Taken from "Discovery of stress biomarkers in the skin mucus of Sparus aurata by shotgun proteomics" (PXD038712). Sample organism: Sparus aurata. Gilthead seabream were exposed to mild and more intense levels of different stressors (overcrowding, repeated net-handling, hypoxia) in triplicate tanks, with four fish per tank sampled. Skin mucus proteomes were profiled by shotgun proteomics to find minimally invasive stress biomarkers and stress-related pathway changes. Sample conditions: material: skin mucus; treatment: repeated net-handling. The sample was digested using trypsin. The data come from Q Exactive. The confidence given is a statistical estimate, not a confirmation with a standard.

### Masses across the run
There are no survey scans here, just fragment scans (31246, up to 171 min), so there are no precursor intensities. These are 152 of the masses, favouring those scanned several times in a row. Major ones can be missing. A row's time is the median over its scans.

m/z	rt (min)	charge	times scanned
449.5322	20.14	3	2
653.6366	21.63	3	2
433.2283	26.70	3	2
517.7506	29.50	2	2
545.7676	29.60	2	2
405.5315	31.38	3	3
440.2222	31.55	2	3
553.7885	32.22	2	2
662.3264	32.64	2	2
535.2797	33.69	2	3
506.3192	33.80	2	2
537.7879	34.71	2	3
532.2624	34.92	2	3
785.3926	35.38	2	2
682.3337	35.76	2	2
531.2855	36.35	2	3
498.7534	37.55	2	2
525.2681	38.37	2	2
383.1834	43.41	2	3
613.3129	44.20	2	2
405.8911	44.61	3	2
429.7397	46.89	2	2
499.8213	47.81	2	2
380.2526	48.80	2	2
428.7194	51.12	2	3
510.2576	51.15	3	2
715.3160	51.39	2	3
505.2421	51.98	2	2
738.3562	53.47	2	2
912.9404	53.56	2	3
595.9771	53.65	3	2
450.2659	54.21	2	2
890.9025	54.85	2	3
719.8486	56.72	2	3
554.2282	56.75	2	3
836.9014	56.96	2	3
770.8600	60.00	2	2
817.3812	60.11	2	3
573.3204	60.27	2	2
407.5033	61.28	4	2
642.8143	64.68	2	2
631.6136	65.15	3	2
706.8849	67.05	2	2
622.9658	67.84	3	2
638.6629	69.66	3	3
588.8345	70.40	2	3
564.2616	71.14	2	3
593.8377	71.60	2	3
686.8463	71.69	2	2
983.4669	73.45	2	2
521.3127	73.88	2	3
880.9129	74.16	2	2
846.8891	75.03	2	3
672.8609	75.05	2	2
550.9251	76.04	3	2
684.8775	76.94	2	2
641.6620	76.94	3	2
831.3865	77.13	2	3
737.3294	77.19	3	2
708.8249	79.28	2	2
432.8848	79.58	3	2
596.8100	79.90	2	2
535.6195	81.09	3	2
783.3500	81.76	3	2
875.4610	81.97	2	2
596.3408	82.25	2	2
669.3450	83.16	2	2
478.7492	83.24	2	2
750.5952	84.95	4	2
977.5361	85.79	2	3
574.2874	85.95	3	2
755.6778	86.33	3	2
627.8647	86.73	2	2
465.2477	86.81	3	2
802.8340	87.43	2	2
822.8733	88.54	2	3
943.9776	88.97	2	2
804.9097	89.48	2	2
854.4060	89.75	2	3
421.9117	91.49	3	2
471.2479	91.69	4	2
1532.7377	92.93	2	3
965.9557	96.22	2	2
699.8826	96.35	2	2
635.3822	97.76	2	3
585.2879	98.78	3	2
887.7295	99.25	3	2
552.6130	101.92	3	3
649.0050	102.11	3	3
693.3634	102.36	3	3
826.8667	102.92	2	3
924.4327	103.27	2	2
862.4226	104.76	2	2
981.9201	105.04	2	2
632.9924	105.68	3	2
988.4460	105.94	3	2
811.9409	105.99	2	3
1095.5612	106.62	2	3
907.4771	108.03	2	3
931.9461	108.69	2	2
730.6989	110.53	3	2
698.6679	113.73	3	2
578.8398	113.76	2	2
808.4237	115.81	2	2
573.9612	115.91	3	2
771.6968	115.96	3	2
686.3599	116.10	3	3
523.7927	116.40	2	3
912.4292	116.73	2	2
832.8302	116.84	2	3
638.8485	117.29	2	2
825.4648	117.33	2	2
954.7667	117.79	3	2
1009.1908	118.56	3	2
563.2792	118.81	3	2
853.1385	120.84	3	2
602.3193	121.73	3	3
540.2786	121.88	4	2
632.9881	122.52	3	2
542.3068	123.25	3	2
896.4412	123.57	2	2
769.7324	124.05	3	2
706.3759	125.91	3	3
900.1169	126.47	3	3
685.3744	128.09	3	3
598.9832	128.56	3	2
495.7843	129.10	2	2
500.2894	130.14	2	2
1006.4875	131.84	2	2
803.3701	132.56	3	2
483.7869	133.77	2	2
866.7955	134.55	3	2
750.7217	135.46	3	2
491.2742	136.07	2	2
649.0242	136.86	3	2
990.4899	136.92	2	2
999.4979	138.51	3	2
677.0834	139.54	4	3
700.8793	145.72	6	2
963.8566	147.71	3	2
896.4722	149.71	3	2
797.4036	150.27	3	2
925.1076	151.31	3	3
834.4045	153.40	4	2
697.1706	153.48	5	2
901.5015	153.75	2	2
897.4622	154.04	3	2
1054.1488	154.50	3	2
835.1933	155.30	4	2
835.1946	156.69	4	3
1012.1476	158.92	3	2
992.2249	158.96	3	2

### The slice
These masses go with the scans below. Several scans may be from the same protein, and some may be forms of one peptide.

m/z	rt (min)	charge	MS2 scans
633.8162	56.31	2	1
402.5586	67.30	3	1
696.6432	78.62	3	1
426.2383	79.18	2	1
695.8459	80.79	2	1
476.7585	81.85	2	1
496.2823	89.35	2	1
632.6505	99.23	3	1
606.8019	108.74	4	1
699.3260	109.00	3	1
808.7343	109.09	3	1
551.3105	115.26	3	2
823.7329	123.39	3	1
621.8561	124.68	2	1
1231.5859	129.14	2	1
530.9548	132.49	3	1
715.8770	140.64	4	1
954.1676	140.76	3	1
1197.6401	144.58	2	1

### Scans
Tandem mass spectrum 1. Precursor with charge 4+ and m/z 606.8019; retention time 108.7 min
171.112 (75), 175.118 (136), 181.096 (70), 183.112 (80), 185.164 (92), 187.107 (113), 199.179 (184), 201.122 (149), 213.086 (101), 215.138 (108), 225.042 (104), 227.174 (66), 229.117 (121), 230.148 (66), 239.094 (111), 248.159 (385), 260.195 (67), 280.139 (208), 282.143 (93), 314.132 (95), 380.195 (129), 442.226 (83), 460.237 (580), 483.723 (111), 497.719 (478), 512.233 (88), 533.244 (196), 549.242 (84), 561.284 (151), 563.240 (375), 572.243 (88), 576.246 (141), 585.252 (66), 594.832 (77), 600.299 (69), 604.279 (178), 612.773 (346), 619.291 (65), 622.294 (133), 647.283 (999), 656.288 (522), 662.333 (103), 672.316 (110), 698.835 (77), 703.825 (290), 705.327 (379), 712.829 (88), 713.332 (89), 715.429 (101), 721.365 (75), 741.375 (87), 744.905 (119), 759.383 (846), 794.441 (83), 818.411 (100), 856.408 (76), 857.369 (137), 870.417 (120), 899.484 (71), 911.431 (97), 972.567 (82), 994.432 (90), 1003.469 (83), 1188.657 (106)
Ion assignments: [(248.159, "y2"), (460.237, "y4"), (561.284, "y5"), (662.333, "y6"), (759.383, "y7"), (380.195, "y7^2"), (280.139, "b3"), (572.243, "b5"), (857.369, "b8"), (994.432, "b9"), (497.719, "b9^2"), (563.240, "b10^2"), (612.773, "b11^2"), (656.288, "b12^2"), (712.829, "b13^2"), (230.148, "y2-18"), (442.226, "y4-18"), (741.375, "y7-18"), (870.417, "y8-17"), (647.283, "b12-18^2"), (703.825, "b13-18^2"), (171.112, "int. IG"), (183.112, "int. SL-18"), (187.107, "int. VS"), (199.179, "int. LI-28"), (201.122, "int. SL"), (213.086, "int. PD"), (227.174, "int. LI"), (314.132, "int. TPD"), (512.233, "int. PTTPD"), (713.332, "b13^2+i")]
Leading candidate: AAHYEIGDHMVSLIQPTTPDTK
ID confidence: 99%
From: Alpha-2-macroglobulin bait region domain-containing protein (LOC115568978, A0A671UBV1)

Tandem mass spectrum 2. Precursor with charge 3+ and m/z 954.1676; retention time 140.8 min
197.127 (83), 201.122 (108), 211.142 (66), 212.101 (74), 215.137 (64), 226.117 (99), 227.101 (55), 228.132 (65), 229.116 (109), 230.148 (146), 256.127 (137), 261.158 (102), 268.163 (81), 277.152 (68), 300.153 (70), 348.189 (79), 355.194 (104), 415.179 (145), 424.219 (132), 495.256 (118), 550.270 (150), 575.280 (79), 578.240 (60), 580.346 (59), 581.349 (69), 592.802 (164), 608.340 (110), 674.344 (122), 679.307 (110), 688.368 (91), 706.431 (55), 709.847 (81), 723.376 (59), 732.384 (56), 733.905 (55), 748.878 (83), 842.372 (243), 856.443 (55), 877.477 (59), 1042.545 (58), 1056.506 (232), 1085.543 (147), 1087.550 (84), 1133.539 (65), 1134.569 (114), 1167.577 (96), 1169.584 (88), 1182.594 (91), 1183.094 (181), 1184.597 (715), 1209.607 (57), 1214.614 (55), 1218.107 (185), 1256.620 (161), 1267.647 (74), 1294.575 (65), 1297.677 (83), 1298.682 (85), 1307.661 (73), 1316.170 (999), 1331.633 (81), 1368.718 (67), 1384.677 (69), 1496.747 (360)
Ion assignments: [(550.270, "y5"), (679.307, "y6"), (842.372, "y7"), (1056.506, "y9"), (1169.584, "y10"), (1256.620, "y11"), (1384.677, "y12"), (1182.594, "y21^2"), (1218.107, "y22^2"), (1267.647, "y23^2"), (1316.170, "y24^2"), (230.148, "b2"), (1209.607, "y22-17^2"), (1307.661, "y24-17^2"), (228.132, "int. VAG"), (268.163, "int. PVA"), (1183.094, "y21^2+i")]
Leading candidate: TKPVAGNLRPEEALQSLTIYEGNFGR
ID confidence: 90%
From: Cytoplasmic dynein 1 heavy chain 1 (DYNC1H1, A0A671V6I0)
Further peaks fit a co-eluting peptide: LDADLYPLGSGYVPEIDSVHDISVGTK, 3+, precursor 954.14. Ions: b2 229.116, b3 300.153, b4 415.179, y8 856.443, y10 1042.545, y14 1496.747

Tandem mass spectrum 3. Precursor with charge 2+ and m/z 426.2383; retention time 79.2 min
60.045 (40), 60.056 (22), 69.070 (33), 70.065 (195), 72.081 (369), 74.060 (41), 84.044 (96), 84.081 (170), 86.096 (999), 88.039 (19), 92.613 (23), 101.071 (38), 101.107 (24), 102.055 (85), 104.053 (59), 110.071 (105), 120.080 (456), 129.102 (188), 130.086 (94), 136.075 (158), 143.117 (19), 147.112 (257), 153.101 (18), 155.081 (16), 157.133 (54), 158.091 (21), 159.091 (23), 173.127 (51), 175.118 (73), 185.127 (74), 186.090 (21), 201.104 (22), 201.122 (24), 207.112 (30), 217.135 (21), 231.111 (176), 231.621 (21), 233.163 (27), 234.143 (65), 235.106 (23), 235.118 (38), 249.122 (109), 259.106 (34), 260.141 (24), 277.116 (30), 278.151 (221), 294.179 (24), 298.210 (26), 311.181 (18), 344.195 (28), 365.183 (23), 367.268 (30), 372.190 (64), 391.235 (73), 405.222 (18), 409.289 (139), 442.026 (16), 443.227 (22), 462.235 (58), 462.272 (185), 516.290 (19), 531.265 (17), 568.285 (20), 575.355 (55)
Ion assignments: [(147.112, "y1"), (278.151, "y2"), (391.235, "y3"), (462.272, "y4"), (575.355, "y5"), (277.116, "b2"), (129.102, "y1-18"), (130.086, "y1-17"), (260.141, "y2-18"), (259.106, "b2-18"), (372.190, "b3-18"), (443.227, "b4-18"), (102.055, "a1"), (249.122, "a2"), (157.133, "int. LA-28"), (185.127, "int. LA"), (298.210, "int. LAL"), (84.044, "immonium E-18"), (84.081, "immonium K-17"), (86.096, "immonium L/I"), (101.107, "immonium K"), (104.053, "immonium M"), (120.080, "immonium F")]
Leading candidate: EFLALMK
ID confidence: 65%
Also possible: EFIAIMK (30%)
Leucine and isoleucine cannot be told apart here.
From: Cytoplasmic dynein 1 heavy chain 1 (DYNC1H1, A0A671V6I0)

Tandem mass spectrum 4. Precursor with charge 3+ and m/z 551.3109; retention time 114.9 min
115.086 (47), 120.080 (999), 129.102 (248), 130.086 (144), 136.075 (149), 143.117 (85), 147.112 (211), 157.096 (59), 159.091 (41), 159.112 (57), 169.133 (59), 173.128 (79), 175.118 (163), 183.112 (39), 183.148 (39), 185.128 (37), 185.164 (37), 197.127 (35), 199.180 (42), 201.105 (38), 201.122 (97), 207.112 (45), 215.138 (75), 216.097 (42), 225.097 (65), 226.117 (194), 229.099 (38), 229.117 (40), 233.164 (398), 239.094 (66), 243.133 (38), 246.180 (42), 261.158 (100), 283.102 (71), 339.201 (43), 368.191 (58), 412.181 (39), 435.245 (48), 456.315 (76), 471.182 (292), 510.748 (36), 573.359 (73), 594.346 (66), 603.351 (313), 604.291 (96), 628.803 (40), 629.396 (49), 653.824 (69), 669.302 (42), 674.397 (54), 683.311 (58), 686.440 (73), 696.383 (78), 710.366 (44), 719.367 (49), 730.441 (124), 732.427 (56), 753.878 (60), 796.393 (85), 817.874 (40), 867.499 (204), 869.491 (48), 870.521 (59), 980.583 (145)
Ion assignments: [(175.118, "y1"), (629.396, "y5"), (730.441, "y6"), (867.499, "y7"), (980.583, "y8"), (603.351, "y10^2"), (696.383, "y12^2"), (261.158, "b2"), (594.346, "y10-18^2"), (233.164, "a2"), (185.128, "int. LA"), (197.127, "int. TI-18"), (201.122, "int. VE-28"), (215.138, "int. TI"), (226.117, "int. PQ"), (229.117, "int. VE"), (339.201, "int. PQL"), (412.181, "int. ADPQ"), (120.080, "immonium F")]
Leading candidate: FLADPQLHTILVER
ID confidence: 99%
From: Cytoplasmic dynein 1 heavy chain 1 (DYNC1H1, A0A671V6I0)

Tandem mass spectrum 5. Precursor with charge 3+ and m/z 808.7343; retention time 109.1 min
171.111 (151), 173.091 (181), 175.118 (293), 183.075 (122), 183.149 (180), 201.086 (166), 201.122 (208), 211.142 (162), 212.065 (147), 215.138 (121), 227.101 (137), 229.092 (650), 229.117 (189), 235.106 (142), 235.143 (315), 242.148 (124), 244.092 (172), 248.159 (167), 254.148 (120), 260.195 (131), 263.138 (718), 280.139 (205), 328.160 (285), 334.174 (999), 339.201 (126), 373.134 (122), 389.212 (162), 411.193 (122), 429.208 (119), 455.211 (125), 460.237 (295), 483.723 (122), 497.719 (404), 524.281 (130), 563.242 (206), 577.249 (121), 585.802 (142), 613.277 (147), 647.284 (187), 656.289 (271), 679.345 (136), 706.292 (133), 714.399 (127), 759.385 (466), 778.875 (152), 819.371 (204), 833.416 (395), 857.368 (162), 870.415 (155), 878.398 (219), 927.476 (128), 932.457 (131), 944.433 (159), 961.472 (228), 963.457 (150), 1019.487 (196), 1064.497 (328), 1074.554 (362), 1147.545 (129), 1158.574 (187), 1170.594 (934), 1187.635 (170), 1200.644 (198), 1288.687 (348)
The same neutral mass as scan 1, in a different charge state and at about the same time. The peaks in common include scan 1's b3, b8, b9^2, b10^2, b12^2, y2, y4 and y7.
Ion assignments: [(248.159, "y2"), (460.237, "y4"), (759.385, "y7"), (1200.644, "y11"), (280.139, "b3"), (857.368, "b8"), (497.719, "b9^2"), (563.242, "b10^2"), (656.289, "b12^2"), (932.457, "b17^2"), (173.091, "y3-18^2"), (870.415, "y8-17"), (1064.497, "y19-17^2"), (647.284, "b12-18^2"), (339.201, "int. IQP"), (613.277, "int. PTTPDT")]
Leading candidate: AAHYEIGDHMVSLIQPTTPDTK
ID confidence: 90%
From: Alpha-2-macroglobulin bait region domain-containing protein (LOC115568978, A0A671UBV1)
Further peaks fit a co-eluting peptide: NNVTLLQGC[Carbamidomethyl]IDQLK, 2+, precursor 808.43. Ions: b2 229.092, y2 260.195, b3 328.160, b4 429.208, y7 833.416, y8 961.472, y9 1074.554, y10 1187.635, y11 1288.687

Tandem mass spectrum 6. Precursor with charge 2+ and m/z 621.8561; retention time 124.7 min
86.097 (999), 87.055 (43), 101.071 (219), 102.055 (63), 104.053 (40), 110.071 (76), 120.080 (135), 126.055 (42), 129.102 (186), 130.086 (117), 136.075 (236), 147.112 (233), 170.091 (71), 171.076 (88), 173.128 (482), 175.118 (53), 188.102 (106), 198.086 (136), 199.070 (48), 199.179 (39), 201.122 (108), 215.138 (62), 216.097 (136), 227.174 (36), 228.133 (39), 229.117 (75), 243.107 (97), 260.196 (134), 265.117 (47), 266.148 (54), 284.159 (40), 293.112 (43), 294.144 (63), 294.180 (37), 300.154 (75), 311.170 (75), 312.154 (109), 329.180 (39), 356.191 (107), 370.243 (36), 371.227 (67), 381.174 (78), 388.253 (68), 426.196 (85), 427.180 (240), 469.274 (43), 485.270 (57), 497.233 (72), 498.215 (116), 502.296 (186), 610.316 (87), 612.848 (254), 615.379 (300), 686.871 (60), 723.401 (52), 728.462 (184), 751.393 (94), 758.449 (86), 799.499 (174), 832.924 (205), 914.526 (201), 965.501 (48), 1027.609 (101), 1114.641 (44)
Ion assignments: [(147.112, "y1"), (260.196, "y2"), (388.253, "y3"), (502.296, "y4"), (615.379, "y5"), (728.462, "y6"), (799.499, "y7"), (914.526, "y8"), (1027.609, "y9"), (1114.641, "y10"), (216.097, "b2"), (329.180, "b3"), (129.102, "y1-18"), (130.086, "y1-17"), (370.243, "y3-18"), (371.227, "y3-17"), (485.270, "y4-17"), (198.086, "b2-18"), (199.070, "b2-17"), (311.170, "b3-18"), (312.154, "b3-17"), (426.196, "b4-18"), (427.180, "b4-17"), (497.233, "b5-18"), (498.215, "b5-17"), (610.316, "b6-18"), (723.401, "b7-18"), (965.501, "b9-18"), (101.071, "a1"), (188.102, "a2"), (612.848, "p-18^2"), (173.128, "int. SL-28"), (199.179, "int. LL-28"), (201.122, "int. SL"), (227.174, "int. LL"), (228.133, "int. LN"), (229.117, "int. LD"), (243.107, "int. NQ"), (300.154, "int. LDA"), (356.191, "int. LNQ"), (469.274, "int. LLNQ"), (86.097, "immonium L/I"), (87.055, "immonium N")]
Leading candidate: QSLDALLNQLK
ID confidence: 99%
From: Cytoplasmic dynein 1 heavy chain 1 (DYNC1H1, A0A671V6I0)

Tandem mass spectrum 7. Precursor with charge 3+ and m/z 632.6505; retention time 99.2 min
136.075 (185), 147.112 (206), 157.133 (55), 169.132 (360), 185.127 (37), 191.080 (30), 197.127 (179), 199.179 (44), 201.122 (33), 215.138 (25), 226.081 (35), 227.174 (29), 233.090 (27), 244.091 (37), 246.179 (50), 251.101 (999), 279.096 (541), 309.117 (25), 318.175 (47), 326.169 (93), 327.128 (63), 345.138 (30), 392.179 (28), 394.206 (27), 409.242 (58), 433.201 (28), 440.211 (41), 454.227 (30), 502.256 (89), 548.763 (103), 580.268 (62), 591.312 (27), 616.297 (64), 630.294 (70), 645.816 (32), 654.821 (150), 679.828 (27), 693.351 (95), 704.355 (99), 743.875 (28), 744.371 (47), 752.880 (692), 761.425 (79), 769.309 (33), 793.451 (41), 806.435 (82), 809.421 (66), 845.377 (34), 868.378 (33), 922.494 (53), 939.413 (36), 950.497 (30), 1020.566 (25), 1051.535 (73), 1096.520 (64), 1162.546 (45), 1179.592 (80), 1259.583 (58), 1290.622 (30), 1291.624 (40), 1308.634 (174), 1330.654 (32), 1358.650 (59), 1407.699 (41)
Ion assignments: [(147.112, "y1"), (246.179, "y2"), (409.242, "y3"), (793.451, "y6"), (922.494, "y7"), (1051.535, "y8"), (1179.592, "y9"), (1308.634, "y10"), (654.821, "y10^2"), (1407.699, "y11"), (704.355, "y11^2"), (752.880, "y12^2"), (502.256, "y12^3"), (809.421, "y13^2"), (279.096, "b2"), (392.179, "b3"), (1290.622, "y10-18"), (645.816, "y10-18^2"), (743.875, "y12-18^2"), (744.371, "y12-17^2"), (251.101, "a2"), (169.132, "int. PV-28"), (197.127, "int. PV"), (326.169, "int. PVE"), (454.227, "int. PVEQ"), (136.075, "immonium Y"), (1291.624, "y10-18+i")]
Leading candidate: DYIPVEQEELRDYVK
ID confidence: 99%
From: Cytoplasmic dynein 1 heavy chain 1 (DYNC1H1, A0A671V6I0)
Further peaks fit a co-eluting peptide: ENTLLLFDGNK, 2+, precursor 632.33. Ions: b2 244.091, y3 318.175, b3 345.138, y4 433.201, y5 580.268, y6 693.351, y7 806.435, y9 1020.566

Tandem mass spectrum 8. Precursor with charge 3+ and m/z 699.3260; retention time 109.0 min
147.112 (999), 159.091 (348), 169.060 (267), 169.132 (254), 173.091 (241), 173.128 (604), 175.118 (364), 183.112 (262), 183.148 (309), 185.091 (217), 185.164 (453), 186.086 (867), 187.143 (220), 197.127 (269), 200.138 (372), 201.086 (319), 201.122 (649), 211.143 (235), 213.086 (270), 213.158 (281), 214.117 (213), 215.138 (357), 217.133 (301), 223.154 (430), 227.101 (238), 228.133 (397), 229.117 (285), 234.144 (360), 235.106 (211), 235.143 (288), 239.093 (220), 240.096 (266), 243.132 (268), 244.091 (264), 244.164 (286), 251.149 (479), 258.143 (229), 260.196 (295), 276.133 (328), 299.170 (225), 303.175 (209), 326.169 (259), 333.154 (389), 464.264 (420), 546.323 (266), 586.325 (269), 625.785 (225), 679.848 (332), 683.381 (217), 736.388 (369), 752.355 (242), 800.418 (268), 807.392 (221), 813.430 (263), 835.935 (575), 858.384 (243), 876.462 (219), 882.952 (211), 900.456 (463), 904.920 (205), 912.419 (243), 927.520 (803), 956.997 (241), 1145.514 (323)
Ion assignments: [(147.112, "y1"), (234.144, "y2"), (546.323, "y5"), (683.381, "y6"), (752.355, "y13^2"), (333.154, "b3"), (813.430, "y7-17")]
Leading candidate: FGQM[Oxidation]LGQNMQDFHAQISK
ID confidence: 65%
Also possible: FGQMLGQNM[Oxidation]QDFHAQISK (25%)
Too few site-determining ions to place the modification firmly.
From: Cytoplasmic dynein 1 heavy chain 1 (DYNC1H1, A0A671V6I0)

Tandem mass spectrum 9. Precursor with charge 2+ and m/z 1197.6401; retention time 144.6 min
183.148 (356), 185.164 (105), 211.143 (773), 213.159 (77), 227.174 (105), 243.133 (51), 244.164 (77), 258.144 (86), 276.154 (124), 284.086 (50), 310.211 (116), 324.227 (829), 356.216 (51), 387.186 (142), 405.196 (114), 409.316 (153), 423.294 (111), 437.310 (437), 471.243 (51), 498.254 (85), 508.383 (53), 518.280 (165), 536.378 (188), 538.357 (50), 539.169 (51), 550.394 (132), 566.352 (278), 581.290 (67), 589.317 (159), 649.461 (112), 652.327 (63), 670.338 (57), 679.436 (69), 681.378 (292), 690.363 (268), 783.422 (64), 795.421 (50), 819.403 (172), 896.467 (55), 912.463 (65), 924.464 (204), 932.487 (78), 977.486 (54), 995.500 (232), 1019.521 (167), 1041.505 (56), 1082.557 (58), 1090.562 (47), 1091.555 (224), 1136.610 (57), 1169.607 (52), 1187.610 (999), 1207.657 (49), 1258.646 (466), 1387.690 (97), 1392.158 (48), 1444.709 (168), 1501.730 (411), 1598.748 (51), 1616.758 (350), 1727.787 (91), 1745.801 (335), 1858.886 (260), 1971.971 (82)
Ion assignments: [(276.154, "y2"), (405.196, "y3"), (518.280, "y4"), (589.317, "y5"), (690.363, "y6"), (819.403, "y7"), (932.487, "y8"), (1019.521, "y9"), (1090.562, "y10"), (1187.610, "y11"), (1258.646, "y12"), (1387.690, "y13"), (1444.709, "y14"), (1501.730, "y15"), (1616.758, "y16"), (1745.801, "y17"), (1858.886, "y18"), (1971.971, "y19"), (1091.555, "y21^2"), (213.159, "b2"), (310.211, "b3"), (423.294, "b4"), (536.378, "b5"), (649.461, "b6"), (1136.610, "b11"), (1207.657, "b12"), (258.144, "y2-18"), (387.186, "y3-18"), (1169.607, "y11-18"), (1598.748, "y16-18"), (1727.787, "y17-18"), (977.486, "y19-18^2"), (1082.557, "y21-18^2"), (185.164, "a2"), (508.383, "a5"), (183.148, "int. PL-28"), (211.143, "int. PL"), (227.174, "int. LL"), (243.133, "int. LE"), (324.227, "int. PLL"), (356.216, "int. LLE"), (437.310, "int. PLLL"), (471.243, "int. LLED"), (498.254, "int. PASLE"), (566.352, "int. PLLLE"), (681.378, "int. PLLLED")]
Leading candidate: LVPLLLEDGGEAPASLETALEEK
ID confidence: 99%
From: Cytoplasmic dynein 1 heavy chain 1 (DYNC1H1, A0A671V6I0)

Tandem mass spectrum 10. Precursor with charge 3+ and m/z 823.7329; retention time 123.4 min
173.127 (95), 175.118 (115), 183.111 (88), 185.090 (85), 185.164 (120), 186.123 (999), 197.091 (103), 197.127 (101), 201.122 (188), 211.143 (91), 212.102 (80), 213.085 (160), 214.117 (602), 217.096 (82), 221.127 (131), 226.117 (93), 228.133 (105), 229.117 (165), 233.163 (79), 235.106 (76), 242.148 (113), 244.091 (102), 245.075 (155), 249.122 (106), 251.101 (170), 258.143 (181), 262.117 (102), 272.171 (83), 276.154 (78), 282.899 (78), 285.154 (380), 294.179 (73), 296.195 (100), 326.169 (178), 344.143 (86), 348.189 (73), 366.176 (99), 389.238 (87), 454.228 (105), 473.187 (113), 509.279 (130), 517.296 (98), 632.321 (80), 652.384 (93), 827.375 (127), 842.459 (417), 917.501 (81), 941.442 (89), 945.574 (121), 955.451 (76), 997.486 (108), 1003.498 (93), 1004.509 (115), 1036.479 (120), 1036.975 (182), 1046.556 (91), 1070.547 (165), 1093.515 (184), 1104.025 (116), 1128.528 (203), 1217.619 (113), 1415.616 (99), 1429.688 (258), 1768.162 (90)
Ion assignments: [(276.154, "y2"), (389.238, "y3"), (517.296, "y4"), (632.321, "y5"), (842.459, "y7"), (1070.547, "y9"), (1217.619, "y10"), (1429.688, "y12"), (1036.479, "y17^2"), (1128.528, "y19^2"), (214.117, "b2"), (285.154, "b3"), (258.143, "y2-18"), (197.091, "b2-17"), (186.123, "a2"), (185.090, "int. PD-28"), (201.122, "int. ID-28"), (211.143, "int. PI"), (213.085, "int. PD"), (229.117, "int. ID"), (242.148, "int. QL"), (244.091, "int. DQ"), (326.169, "int. PID"), (348.189, "int. ALY"), (454.228, "int. PIDQ"), (1036.975, "y17^2+i")]
Leading candidate: NVALYNNNHPDFPMPIDQLEK
ID confidence: 99%
From: Cytoplasmic dynein 1 heavy chain 1 (DYNC1H1, A0A671V6I0)

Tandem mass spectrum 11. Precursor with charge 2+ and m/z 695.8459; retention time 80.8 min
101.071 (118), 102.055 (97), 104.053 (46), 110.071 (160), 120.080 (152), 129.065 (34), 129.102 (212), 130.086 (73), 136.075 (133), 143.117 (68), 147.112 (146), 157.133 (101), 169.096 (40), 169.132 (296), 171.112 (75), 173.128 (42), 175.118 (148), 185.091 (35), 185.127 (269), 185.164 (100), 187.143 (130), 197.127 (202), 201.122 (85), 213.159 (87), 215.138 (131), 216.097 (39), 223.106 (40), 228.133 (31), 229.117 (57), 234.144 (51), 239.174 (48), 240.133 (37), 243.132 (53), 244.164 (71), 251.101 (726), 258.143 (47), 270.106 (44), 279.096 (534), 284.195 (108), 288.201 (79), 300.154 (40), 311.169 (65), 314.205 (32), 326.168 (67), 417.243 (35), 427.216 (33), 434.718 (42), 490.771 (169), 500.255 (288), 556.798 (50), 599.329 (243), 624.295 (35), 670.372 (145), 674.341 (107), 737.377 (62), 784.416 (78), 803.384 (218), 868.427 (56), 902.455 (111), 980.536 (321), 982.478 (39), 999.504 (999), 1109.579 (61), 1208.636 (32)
Against scan 7, the neutral mass is about 505.25 Da lighter. Shared peaks include that scan's b2. Shifted by that mass: that scan's y6 to 288.201 (y2 here), y7 to 417.243 (y3 here), y9 to 674.341 (y5 here), y10 to 803.384 (y6 here), y11 to 902.455 (y7 here).
Ion assignments: [(175.118, "y1"), (288.201, "y2"), (417.243, "y3"), (674.341, "y5"), (803.384, "y6"), (902.455, "y7"), (999.504, "y8"), (500.255, "y8^2"), (556.798, "y9^2"), (279.096, "b2"), (982.478, "y8-17"), (251.101, "a2"), (169.132, "int. PV-28"), (197.127, "int. PV"), (201.122, "int. VE-28"), (215.138, "int. EL-28"), (229.117, "int. VE"), (243.132, "int. EL"), (326.168, "int. PVE"), (101.071, "immonium Q"), (102.055, "immonium E"), (136.075, "immonium Y")]
Leading candidate: DYIPVEQEELR
ID confidence: 99%
From: Cytoplasmic dynein 1 heavy chain 1 (DYNC1H1, A0A671V6I0)

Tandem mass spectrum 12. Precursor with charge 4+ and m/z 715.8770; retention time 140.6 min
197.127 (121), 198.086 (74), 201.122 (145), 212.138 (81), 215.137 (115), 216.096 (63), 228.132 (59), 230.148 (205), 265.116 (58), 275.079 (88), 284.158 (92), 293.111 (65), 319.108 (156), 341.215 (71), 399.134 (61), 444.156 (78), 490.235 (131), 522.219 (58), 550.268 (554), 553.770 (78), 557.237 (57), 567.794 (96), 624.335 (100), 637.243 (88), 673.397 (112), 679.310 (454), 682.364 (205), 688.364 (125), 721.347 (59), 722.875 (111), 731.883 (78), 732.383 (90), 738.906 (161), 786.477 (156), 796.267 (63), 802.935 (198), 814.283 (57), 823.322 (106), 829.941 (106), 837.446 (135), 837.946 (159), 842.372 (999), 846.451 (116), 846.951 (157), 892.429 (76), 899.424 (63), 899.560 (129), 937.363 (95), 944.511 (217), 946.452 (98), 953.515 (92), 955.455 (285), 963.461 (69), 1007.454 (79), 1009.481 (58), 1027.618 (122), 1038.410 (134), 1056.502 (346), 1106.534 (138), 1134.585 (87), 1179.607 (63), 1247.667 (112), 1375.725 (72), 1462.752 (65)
The same neutral mass as scan 2, in a different charge state and at about the same time. Recurring here: that scan's b2, y5, y6, y7 and y9.
Ion assignments: [(550.268, "y5"), (679.310, "y6"), (842.372, "y7"), (955.455, "y8"), (1056.502, "y9"), (230.148, "b2"), (682.364, "b13^2"), (738.906, "b14^2"), (802.935, "b15^2"), (846.451, "b16^2"), (953.515, "b18^2"), (212.138, "b2-18"), (837.446, "b16-18^2"), (944.511, "b18-18^2"), (197.127, "int. PV"), (198.086, "int. QS-18"), (201.122, "int. SL"), (215.137, "int. LT"), (216.096, "int. QS"), (228.132, "int. NL"), (265.116, "int. YE-28"), (293.111, "int. YE"), (837.946, "b16-18^2+i"), (846.951, "b16^2+i")]
Leading candidate: TKPVAGNLRPEEALQSLTIYEGNFGR
ID confidence: 90%
From: Cytoplasmic dynein 1 heavy chain 1 (DYNC1H1, A0A671V6I0)

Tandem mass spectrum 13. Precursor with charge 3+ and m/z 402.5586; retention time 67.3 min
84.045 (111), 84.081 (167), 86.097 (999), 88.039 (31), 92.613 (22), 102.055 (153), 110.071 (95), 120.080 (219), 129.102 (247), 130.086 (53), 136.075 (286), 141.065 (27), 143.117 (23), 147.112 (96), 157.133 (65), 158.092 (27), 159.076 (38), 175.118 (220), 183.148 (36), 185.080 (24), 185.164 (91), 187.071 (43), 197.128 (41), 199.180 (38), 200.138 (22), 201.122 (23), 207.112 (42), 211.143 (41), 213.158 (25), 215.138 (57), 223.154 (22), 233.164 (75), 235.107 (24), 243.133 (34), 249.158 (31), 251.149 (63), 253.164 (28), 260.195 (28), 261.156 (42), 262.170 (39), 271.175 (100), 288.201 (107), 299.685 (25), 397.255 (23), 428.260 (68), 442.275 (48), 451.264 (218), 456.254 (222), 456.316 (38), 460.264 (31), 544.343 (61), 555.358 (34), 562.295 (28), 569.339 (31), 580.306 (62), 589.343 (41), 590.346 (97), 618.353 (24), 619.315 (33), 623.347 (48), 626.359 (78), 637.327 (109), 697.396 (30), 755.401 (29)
Ion assignments: [(175.118, "y1"), (288.201, "y2"), (451.264, "y3"), (580.306, "y4"), (637.327, "y5"), (456.254, "b4"), (569.339, "b5"), (626.359, "b6"), (755.401, "b7"), (158.092, "y1-17"), (271.175, "y2-17"), (562.295, "y4-18"), (619.315, "y5-18"), (253.164, "b2-17"), (428.260, "a4"), (159.076, "int. GE-28"), (187.071, "int. GE"), (215.138, "int. EL-28"), (243.133, "int. EL"), (84.045, "immonium E-18"), (86.097, "immonium L/I"), (102.055, "immonium E"), (136.075, "immonium Y")]
Leading candidate: IRGELGEYIR
ID confidence: 99%
From: Cytoplasmic dynein 1 heavy chain 1 (DYNC1H1, A0A671V6I0)

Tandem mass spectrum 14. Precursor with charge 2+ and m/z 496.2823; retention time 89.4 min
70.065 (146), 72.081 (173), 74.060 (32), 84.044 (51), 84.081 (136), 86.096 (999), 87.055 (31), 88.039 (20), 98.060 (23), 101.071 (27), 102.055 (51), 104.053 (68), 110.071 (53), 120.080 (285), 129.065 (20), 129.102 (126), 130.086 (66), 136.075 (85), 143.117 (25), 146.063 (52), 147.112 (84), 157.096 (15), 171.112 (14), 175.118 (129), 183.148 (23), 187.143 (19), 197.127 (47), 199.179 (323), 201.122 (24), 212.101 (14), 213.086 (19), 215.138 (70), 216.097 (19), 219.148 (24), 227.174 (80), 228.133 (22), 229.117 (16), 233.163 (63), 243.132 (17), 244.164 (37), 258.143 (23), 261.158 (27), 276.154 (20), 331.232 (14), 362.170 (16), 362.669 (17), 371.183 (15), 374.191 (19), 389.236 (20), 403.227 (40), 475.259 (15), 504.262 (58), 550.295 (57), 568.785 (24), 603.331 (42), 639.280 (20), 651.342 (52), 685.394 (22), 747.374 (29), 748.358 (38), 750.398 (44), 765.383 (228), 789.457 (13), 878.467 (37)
Ion assignments: [(175.118, "y1"), (403.227, "y3"), (550.295, "y4"), (651.342, "y5"), (765.383, "y6"), (878.467, "y7"), (227.174, "b2"), (747.374, "y6-18"), (748.358, "y6-17"), (374.191, "y6-18^2"), (685.394, "b6-17"), (199.179, "a2"), (201.122, "int. LD-28"), (216.097, "int. NT"), (228.133, "int. LN"), (229.117, "int. LD"), (233.163, "int. FL-28"), (261.158, "int. FL"), (74.060, "immonium T"), (86.096, "immonium L/I"), (87.055, "immonium N"), (88.039, "immonium D"), (120.080, "immonium F")]
Leading candidate: LLNTFLDR
ID confidence: 99%
From: Cytoplasmic dynein 1 heavy chain 1 (DYNC1H1, A0A671V6I0)

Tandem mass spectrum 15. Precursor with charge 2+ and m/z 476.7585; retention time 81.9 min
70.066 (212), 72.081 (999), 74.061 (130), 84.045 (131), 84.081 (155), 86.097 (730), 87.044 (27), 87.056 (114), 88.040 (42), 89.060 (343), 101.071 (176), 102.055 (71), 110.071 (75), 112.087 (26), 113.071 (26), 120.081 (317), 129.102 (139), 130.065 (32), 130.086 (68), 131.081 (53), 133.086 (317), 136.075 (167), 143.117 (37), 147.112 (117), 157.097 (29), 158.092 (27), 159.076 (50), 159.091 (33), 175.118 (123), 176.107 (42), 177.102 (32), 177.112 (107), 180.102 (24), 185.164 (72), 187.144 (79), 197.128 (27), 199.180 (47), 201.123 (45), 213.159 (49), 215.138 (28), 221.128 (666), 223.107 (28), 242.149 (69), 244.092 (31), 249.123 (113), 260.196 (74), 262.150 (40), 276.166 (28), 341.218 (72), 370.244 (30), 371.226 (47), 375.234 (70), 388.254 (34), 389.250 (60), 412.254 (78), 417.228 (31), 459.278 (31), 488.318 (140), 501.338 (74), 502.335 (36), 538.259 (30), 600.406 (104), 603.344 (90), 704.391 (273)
Ion assignments: [(175.118, "y1"), (262.150, "y2"), (375.234, "y3"), (488.318, "y4"), (603.344, "y5"), (704.391, "y6"), (249.123, "b2"), (158.092, "y1-17"), (417.228, "y7-18^2"), (74.061, "a1"), (221.128, "a2"), (86.097, "immonium L/I"), (88.040, "immonium D"), (112.087, "immonium R-17"), (120.081, "immonium F")]
Leading candidate: TFTDILSR
ID confidence: 98%
From: Cytoplasmic dynein 1 heavy chain 1 (DYNC1H1, A0A671V6I0)

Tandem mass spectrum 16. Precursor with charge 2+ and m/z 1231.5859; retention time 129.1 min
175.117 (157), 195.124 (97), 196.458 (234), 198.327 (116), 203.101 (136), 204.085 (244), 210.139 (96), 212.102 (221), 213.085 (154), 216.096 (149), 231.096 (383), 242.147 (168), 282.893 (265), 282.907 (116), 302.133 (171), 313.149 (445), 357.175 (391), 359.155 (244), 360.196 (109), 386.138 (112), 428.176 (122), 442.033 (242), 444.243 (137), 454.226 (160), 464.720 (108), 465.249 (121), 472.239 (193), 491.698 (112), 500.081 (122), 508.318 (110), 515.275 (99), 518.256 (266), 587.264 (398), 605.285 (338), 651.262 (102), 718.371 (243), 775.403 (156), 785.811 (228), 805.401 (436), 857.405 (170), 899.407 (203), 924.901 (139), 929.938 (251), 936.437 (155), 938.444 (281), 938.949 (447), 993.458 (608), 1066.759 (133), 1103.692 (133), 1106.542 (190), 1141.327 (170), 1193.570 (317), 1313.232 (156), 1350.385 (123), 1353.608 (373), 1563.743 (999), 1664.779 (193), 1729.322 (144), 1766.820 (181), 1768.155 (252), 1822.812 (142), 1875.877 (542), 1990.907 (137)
Ion assignments: [(518.256, "y5"), (605.285, "y6"), (718.371, "y7"), (805.401, "y8"), (936.437, "y9"), (993.458, "y10"), (1106.542, "y11"), (1193.570, "y12"), (1353.608, "y13"), (1563.743, "y15"), (1664.779, "y16"), (1875.877, "y18"), (938.444, "y18^2"), (1990.907, "y19"), (231.096, "b2"), (302.133, "b3"), (359.155, "b4"), (472.239, "b5"), (587.264, "b6"), (899.407, "b9"), (929.938, "y18-17^2"), (213.085, "b2-18"), (454.226, "b5-18"), (203.101, "a2"), (444.243, "a5"), (212.102, "int. PN"), (216.096, "int. NT"), (242.147, "int. AGL"), (313.149, "int. PNT"), (357.175, "int. AGLD"), (428.176, "int. DPNT"), (938.949, "y18^2+i")]
Leading candidate: TEAGLDPNTPLC[Carbamidomethyl]SLGMSLSGGEQK
ID confidence: 99%
From: N-acetyl-D-glucosamine kinase (NAGK, A0A671VP11)

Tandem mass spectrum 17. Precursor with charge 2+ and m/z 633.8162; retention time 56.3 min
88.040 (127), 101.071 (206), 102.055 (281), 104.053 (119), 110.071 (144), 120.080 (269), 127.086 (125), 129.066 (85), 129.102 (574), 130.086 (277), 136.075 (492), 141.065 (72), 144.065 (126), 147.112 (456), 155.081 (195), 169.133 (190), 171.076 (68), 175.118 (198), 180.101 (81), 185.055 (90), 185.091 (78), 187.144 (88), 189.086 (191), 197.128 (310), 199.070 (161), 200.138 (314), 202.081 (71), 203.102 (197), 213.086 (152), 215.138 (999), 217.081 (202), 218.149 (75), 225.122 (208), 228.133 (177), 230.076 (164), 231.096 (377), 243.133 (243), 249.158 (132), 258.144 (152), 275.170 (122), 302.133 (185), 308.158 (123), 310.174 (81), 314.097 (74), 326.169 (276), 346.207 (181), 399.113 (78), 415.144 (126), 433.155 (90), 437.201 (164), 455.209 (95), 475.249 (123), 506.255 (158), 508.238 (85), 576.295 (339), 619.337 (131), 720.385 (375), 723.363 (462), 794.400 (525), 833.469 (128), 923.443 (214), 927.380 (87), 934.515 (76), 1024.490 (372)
Ion assignments: [(147.112, "y1"), (275.170, "y2"), (346.207, "y3"), (475.249, "y4"), (576.295, "y5"), (723.363, "y6"), (794.400, "y7"), (923.443, "y8"), (1024.490, "y9"), (243.133, "b2"), (129.102, "y1-18"), (130.086, "y1-17"), (258.144, "y2-17"), (225.122, "b2-18"), (326.169, "b3-18"), (455.209, "b4-18"), (102.055, "a1"), (215.138, "a2"), (203.102, "int. TE-28"), (213.086, "int. TE-18"), (231.096, "int. TE"), (302.133, "int. TEA"), (101.071, "immonium Q"), (120.080, "immonium F")]
Leading candidate: ELTEAFTEAQK
ID confidence: 99%
From: G protein-coupled receptor kinase (GRK3, A0A671XWZ7)

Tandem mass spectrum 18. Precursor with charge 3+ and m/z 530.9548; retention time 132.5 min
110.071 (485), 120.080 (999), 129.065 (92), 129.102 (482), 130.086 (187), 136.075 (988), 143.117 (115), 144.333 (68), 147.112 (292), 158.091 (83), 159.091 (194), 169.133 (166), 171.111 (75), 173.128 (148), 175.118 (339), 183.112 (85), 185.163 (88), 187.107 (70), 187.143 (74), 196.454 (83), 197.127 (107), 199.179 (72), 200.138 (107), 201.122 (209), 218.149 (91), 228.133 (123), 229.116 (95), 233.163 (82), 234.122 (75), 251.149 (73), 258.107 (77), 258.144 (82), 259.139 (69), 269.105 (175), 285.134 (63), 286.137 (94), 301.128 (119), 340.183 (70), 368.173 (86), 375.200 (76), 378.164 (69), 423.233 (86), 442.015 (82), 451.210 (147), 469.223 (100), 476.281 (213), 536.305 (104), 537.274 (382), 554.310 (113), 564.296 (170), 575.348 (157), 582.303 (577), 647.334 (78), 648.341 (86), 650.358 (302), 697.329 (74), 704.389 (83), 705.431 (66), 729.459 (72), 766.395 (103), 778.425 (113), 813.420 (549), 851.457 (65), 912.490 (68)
Ion assignments: [(175.118, "y1"), (423.233, "y3"), (537.274, "y4"), (650.358, "y5"), (813.420, "y6"), (912.490, "y7"), (269.105, "b2"), (368.173, "b3"), (469.223, "b4"), (582.303, "b5"), (340.183, "b6^2"), (778.425, "b7"), (158.091, "y1-17"), (259.139, "y2-17"), (451.210, "b4-18"), (564.296, "b5-18"), (554.310, "a5"), (169.133, "int. PV-28"), (173.128, "int. VT-28"), (183.112, "int. VT-18"), (197.127, "int. PV"), (200.138, "int. LN-28"), (201.122, "int. VT"), (228.133, "int. LN"), (375.200, "int. LNF"), (110.071, "immonium H"), (120.080, "immonium F"), (136.075, "immonium Y")]
Leading candidate: HMVTLPVYLNFTR
ID confidence: 99%
From: Cytoplasmic dynein 1 heavy chain 1 (DYNC1H1, A0A671V6I0)

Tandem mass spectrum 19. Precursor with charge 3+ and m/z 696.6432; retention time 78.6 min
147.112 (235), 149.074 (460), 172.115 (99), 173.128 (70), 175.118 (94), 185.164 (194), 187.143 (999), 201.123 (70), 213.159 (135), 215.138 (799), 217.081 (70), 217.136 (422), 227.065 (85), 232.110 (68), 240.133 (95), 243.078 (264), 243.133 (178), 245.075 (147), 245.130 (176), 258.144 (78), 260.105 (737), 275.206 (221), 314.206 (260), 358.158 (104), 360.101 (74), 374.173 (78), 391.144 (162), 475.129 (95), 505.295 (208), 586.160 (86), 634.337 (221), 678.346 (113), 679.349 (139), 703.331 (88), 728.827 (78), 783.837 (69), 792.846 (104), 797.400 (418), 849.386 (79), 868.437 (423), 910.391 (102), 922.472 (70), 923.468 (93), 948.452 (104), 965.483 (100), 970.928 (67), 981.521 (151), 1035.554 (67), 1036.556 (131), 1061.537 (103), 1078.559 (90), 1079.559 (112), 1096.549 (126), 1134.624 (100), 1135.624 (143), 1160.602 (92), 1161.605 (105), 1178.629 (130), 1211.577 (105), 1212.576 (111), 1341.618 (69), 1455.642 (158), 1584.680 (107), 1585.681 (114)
Ion assignments: [(147.112, "y1"), (275.206, "y2"), (505.295, "y4"), (634.337, "y5"), (797.400, "y6"), (868.437, "y7"), (981.521, "y8"), (1096.549, "y9"), (1211.577, "y10"), (1455.642, "y12"), (1584.680, "y13"), (792.846, "y13^2"), (849.386, "y14^2"), (260.105, "b2"), (391.144, "b3"), (783.837, "y13-18^2"), (243.078, "b2-17"), (232.110, "a2"), (358.158, "int. LED"), (360.101, "int. DED"), (374.173, "int. MLE"), (475.129, "int. DEDD"), (1212.576, "y10+i"), (1585.681, "y13+i")]
Leading candidate: MQMLEDEDDLAYETEKK
ID confidence: 99%
From: Cytoplasmic dynein 1 heavy chain 1 (DYNC1H1, A0A671V6I0)

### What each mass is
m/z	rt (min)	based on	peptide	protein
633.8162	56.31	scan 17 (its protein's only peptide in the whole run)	ELTEAFTEAQK	GRK3 (rests on one peptide)
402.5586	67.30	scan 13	IRGELGEYIR	DYNC1H1
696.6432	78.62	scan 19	MQMLEDEDDLAYETEKK	DYNC1H1
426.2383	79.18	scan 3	EFLALMK (I or L uncertain)	DYNC1H1
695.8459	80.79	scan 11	DYIPVEQEELR	DYNC1H1
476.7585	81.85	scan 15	TFTDILSR	DYNC1H1
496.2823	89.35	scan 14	LLNTFLDR	DYNC1H1
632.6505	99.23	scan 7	DYIPVEQEELRDYVK	DYNC1H1
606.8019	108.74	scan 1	AAHYEIGDHMVSLIQPTTPDTK	Alpha-2-macroglobulin bait region domain-containing protein (A0A671UBV1)
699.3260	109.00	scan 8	FGQM[Oxidation]LGQNMQDFHAQISK (site uncertain)	DYNC1H1
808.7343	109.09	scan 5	AAHYEIGDHMVSLIQPTTPDTK	Alpha-2-macroglobulin bait region domain-containing protein (A0A671UBV1)
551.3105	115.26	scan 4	FLADPQLHTILVER	DYNC1H1
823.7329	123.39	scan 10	NVALYNNNHPDFPMPIDQLEK	DYNC1H1
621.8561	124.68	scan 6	QSLDALLNQLK	DYNC1H1
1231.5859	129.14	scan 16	TEAGLDPNTPLC[Carbamidomethyl]SLGMSLSGGEQK	NAGK
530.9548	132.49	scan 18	HMVTLPVYLNFTR	DYNC1H1
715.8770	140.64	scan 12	TKPVAGNLRPEEALQSLTIYEGNFGR	DYNC1H1
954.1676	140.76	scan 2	TKPVAGNLRPEEALQSLTIYEGNFGR	DYNC1H1
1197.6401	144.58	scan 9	LVPLLLEDGGEAPASLETALEEK	DYNC1H1

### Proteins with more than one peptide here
- Scans 2, 3, 4, 6, 7, 8, 9, 10, 11, 12, 13, 14, 15, 18 and 19: 14 peptides of Cytoplasmic dynein 1 heavy chain 1 (DYNC1H1, A0A671V6I0). These scans cover residues 35-57, 66-79, 871-878, 1129-1146, 1262-1287, 1359-1369, 1572-1578, 2464-2484, 2506-2515, 2876-2890, 4260-4267, 4342-4358 and 4597-4609 of its 4640 residues.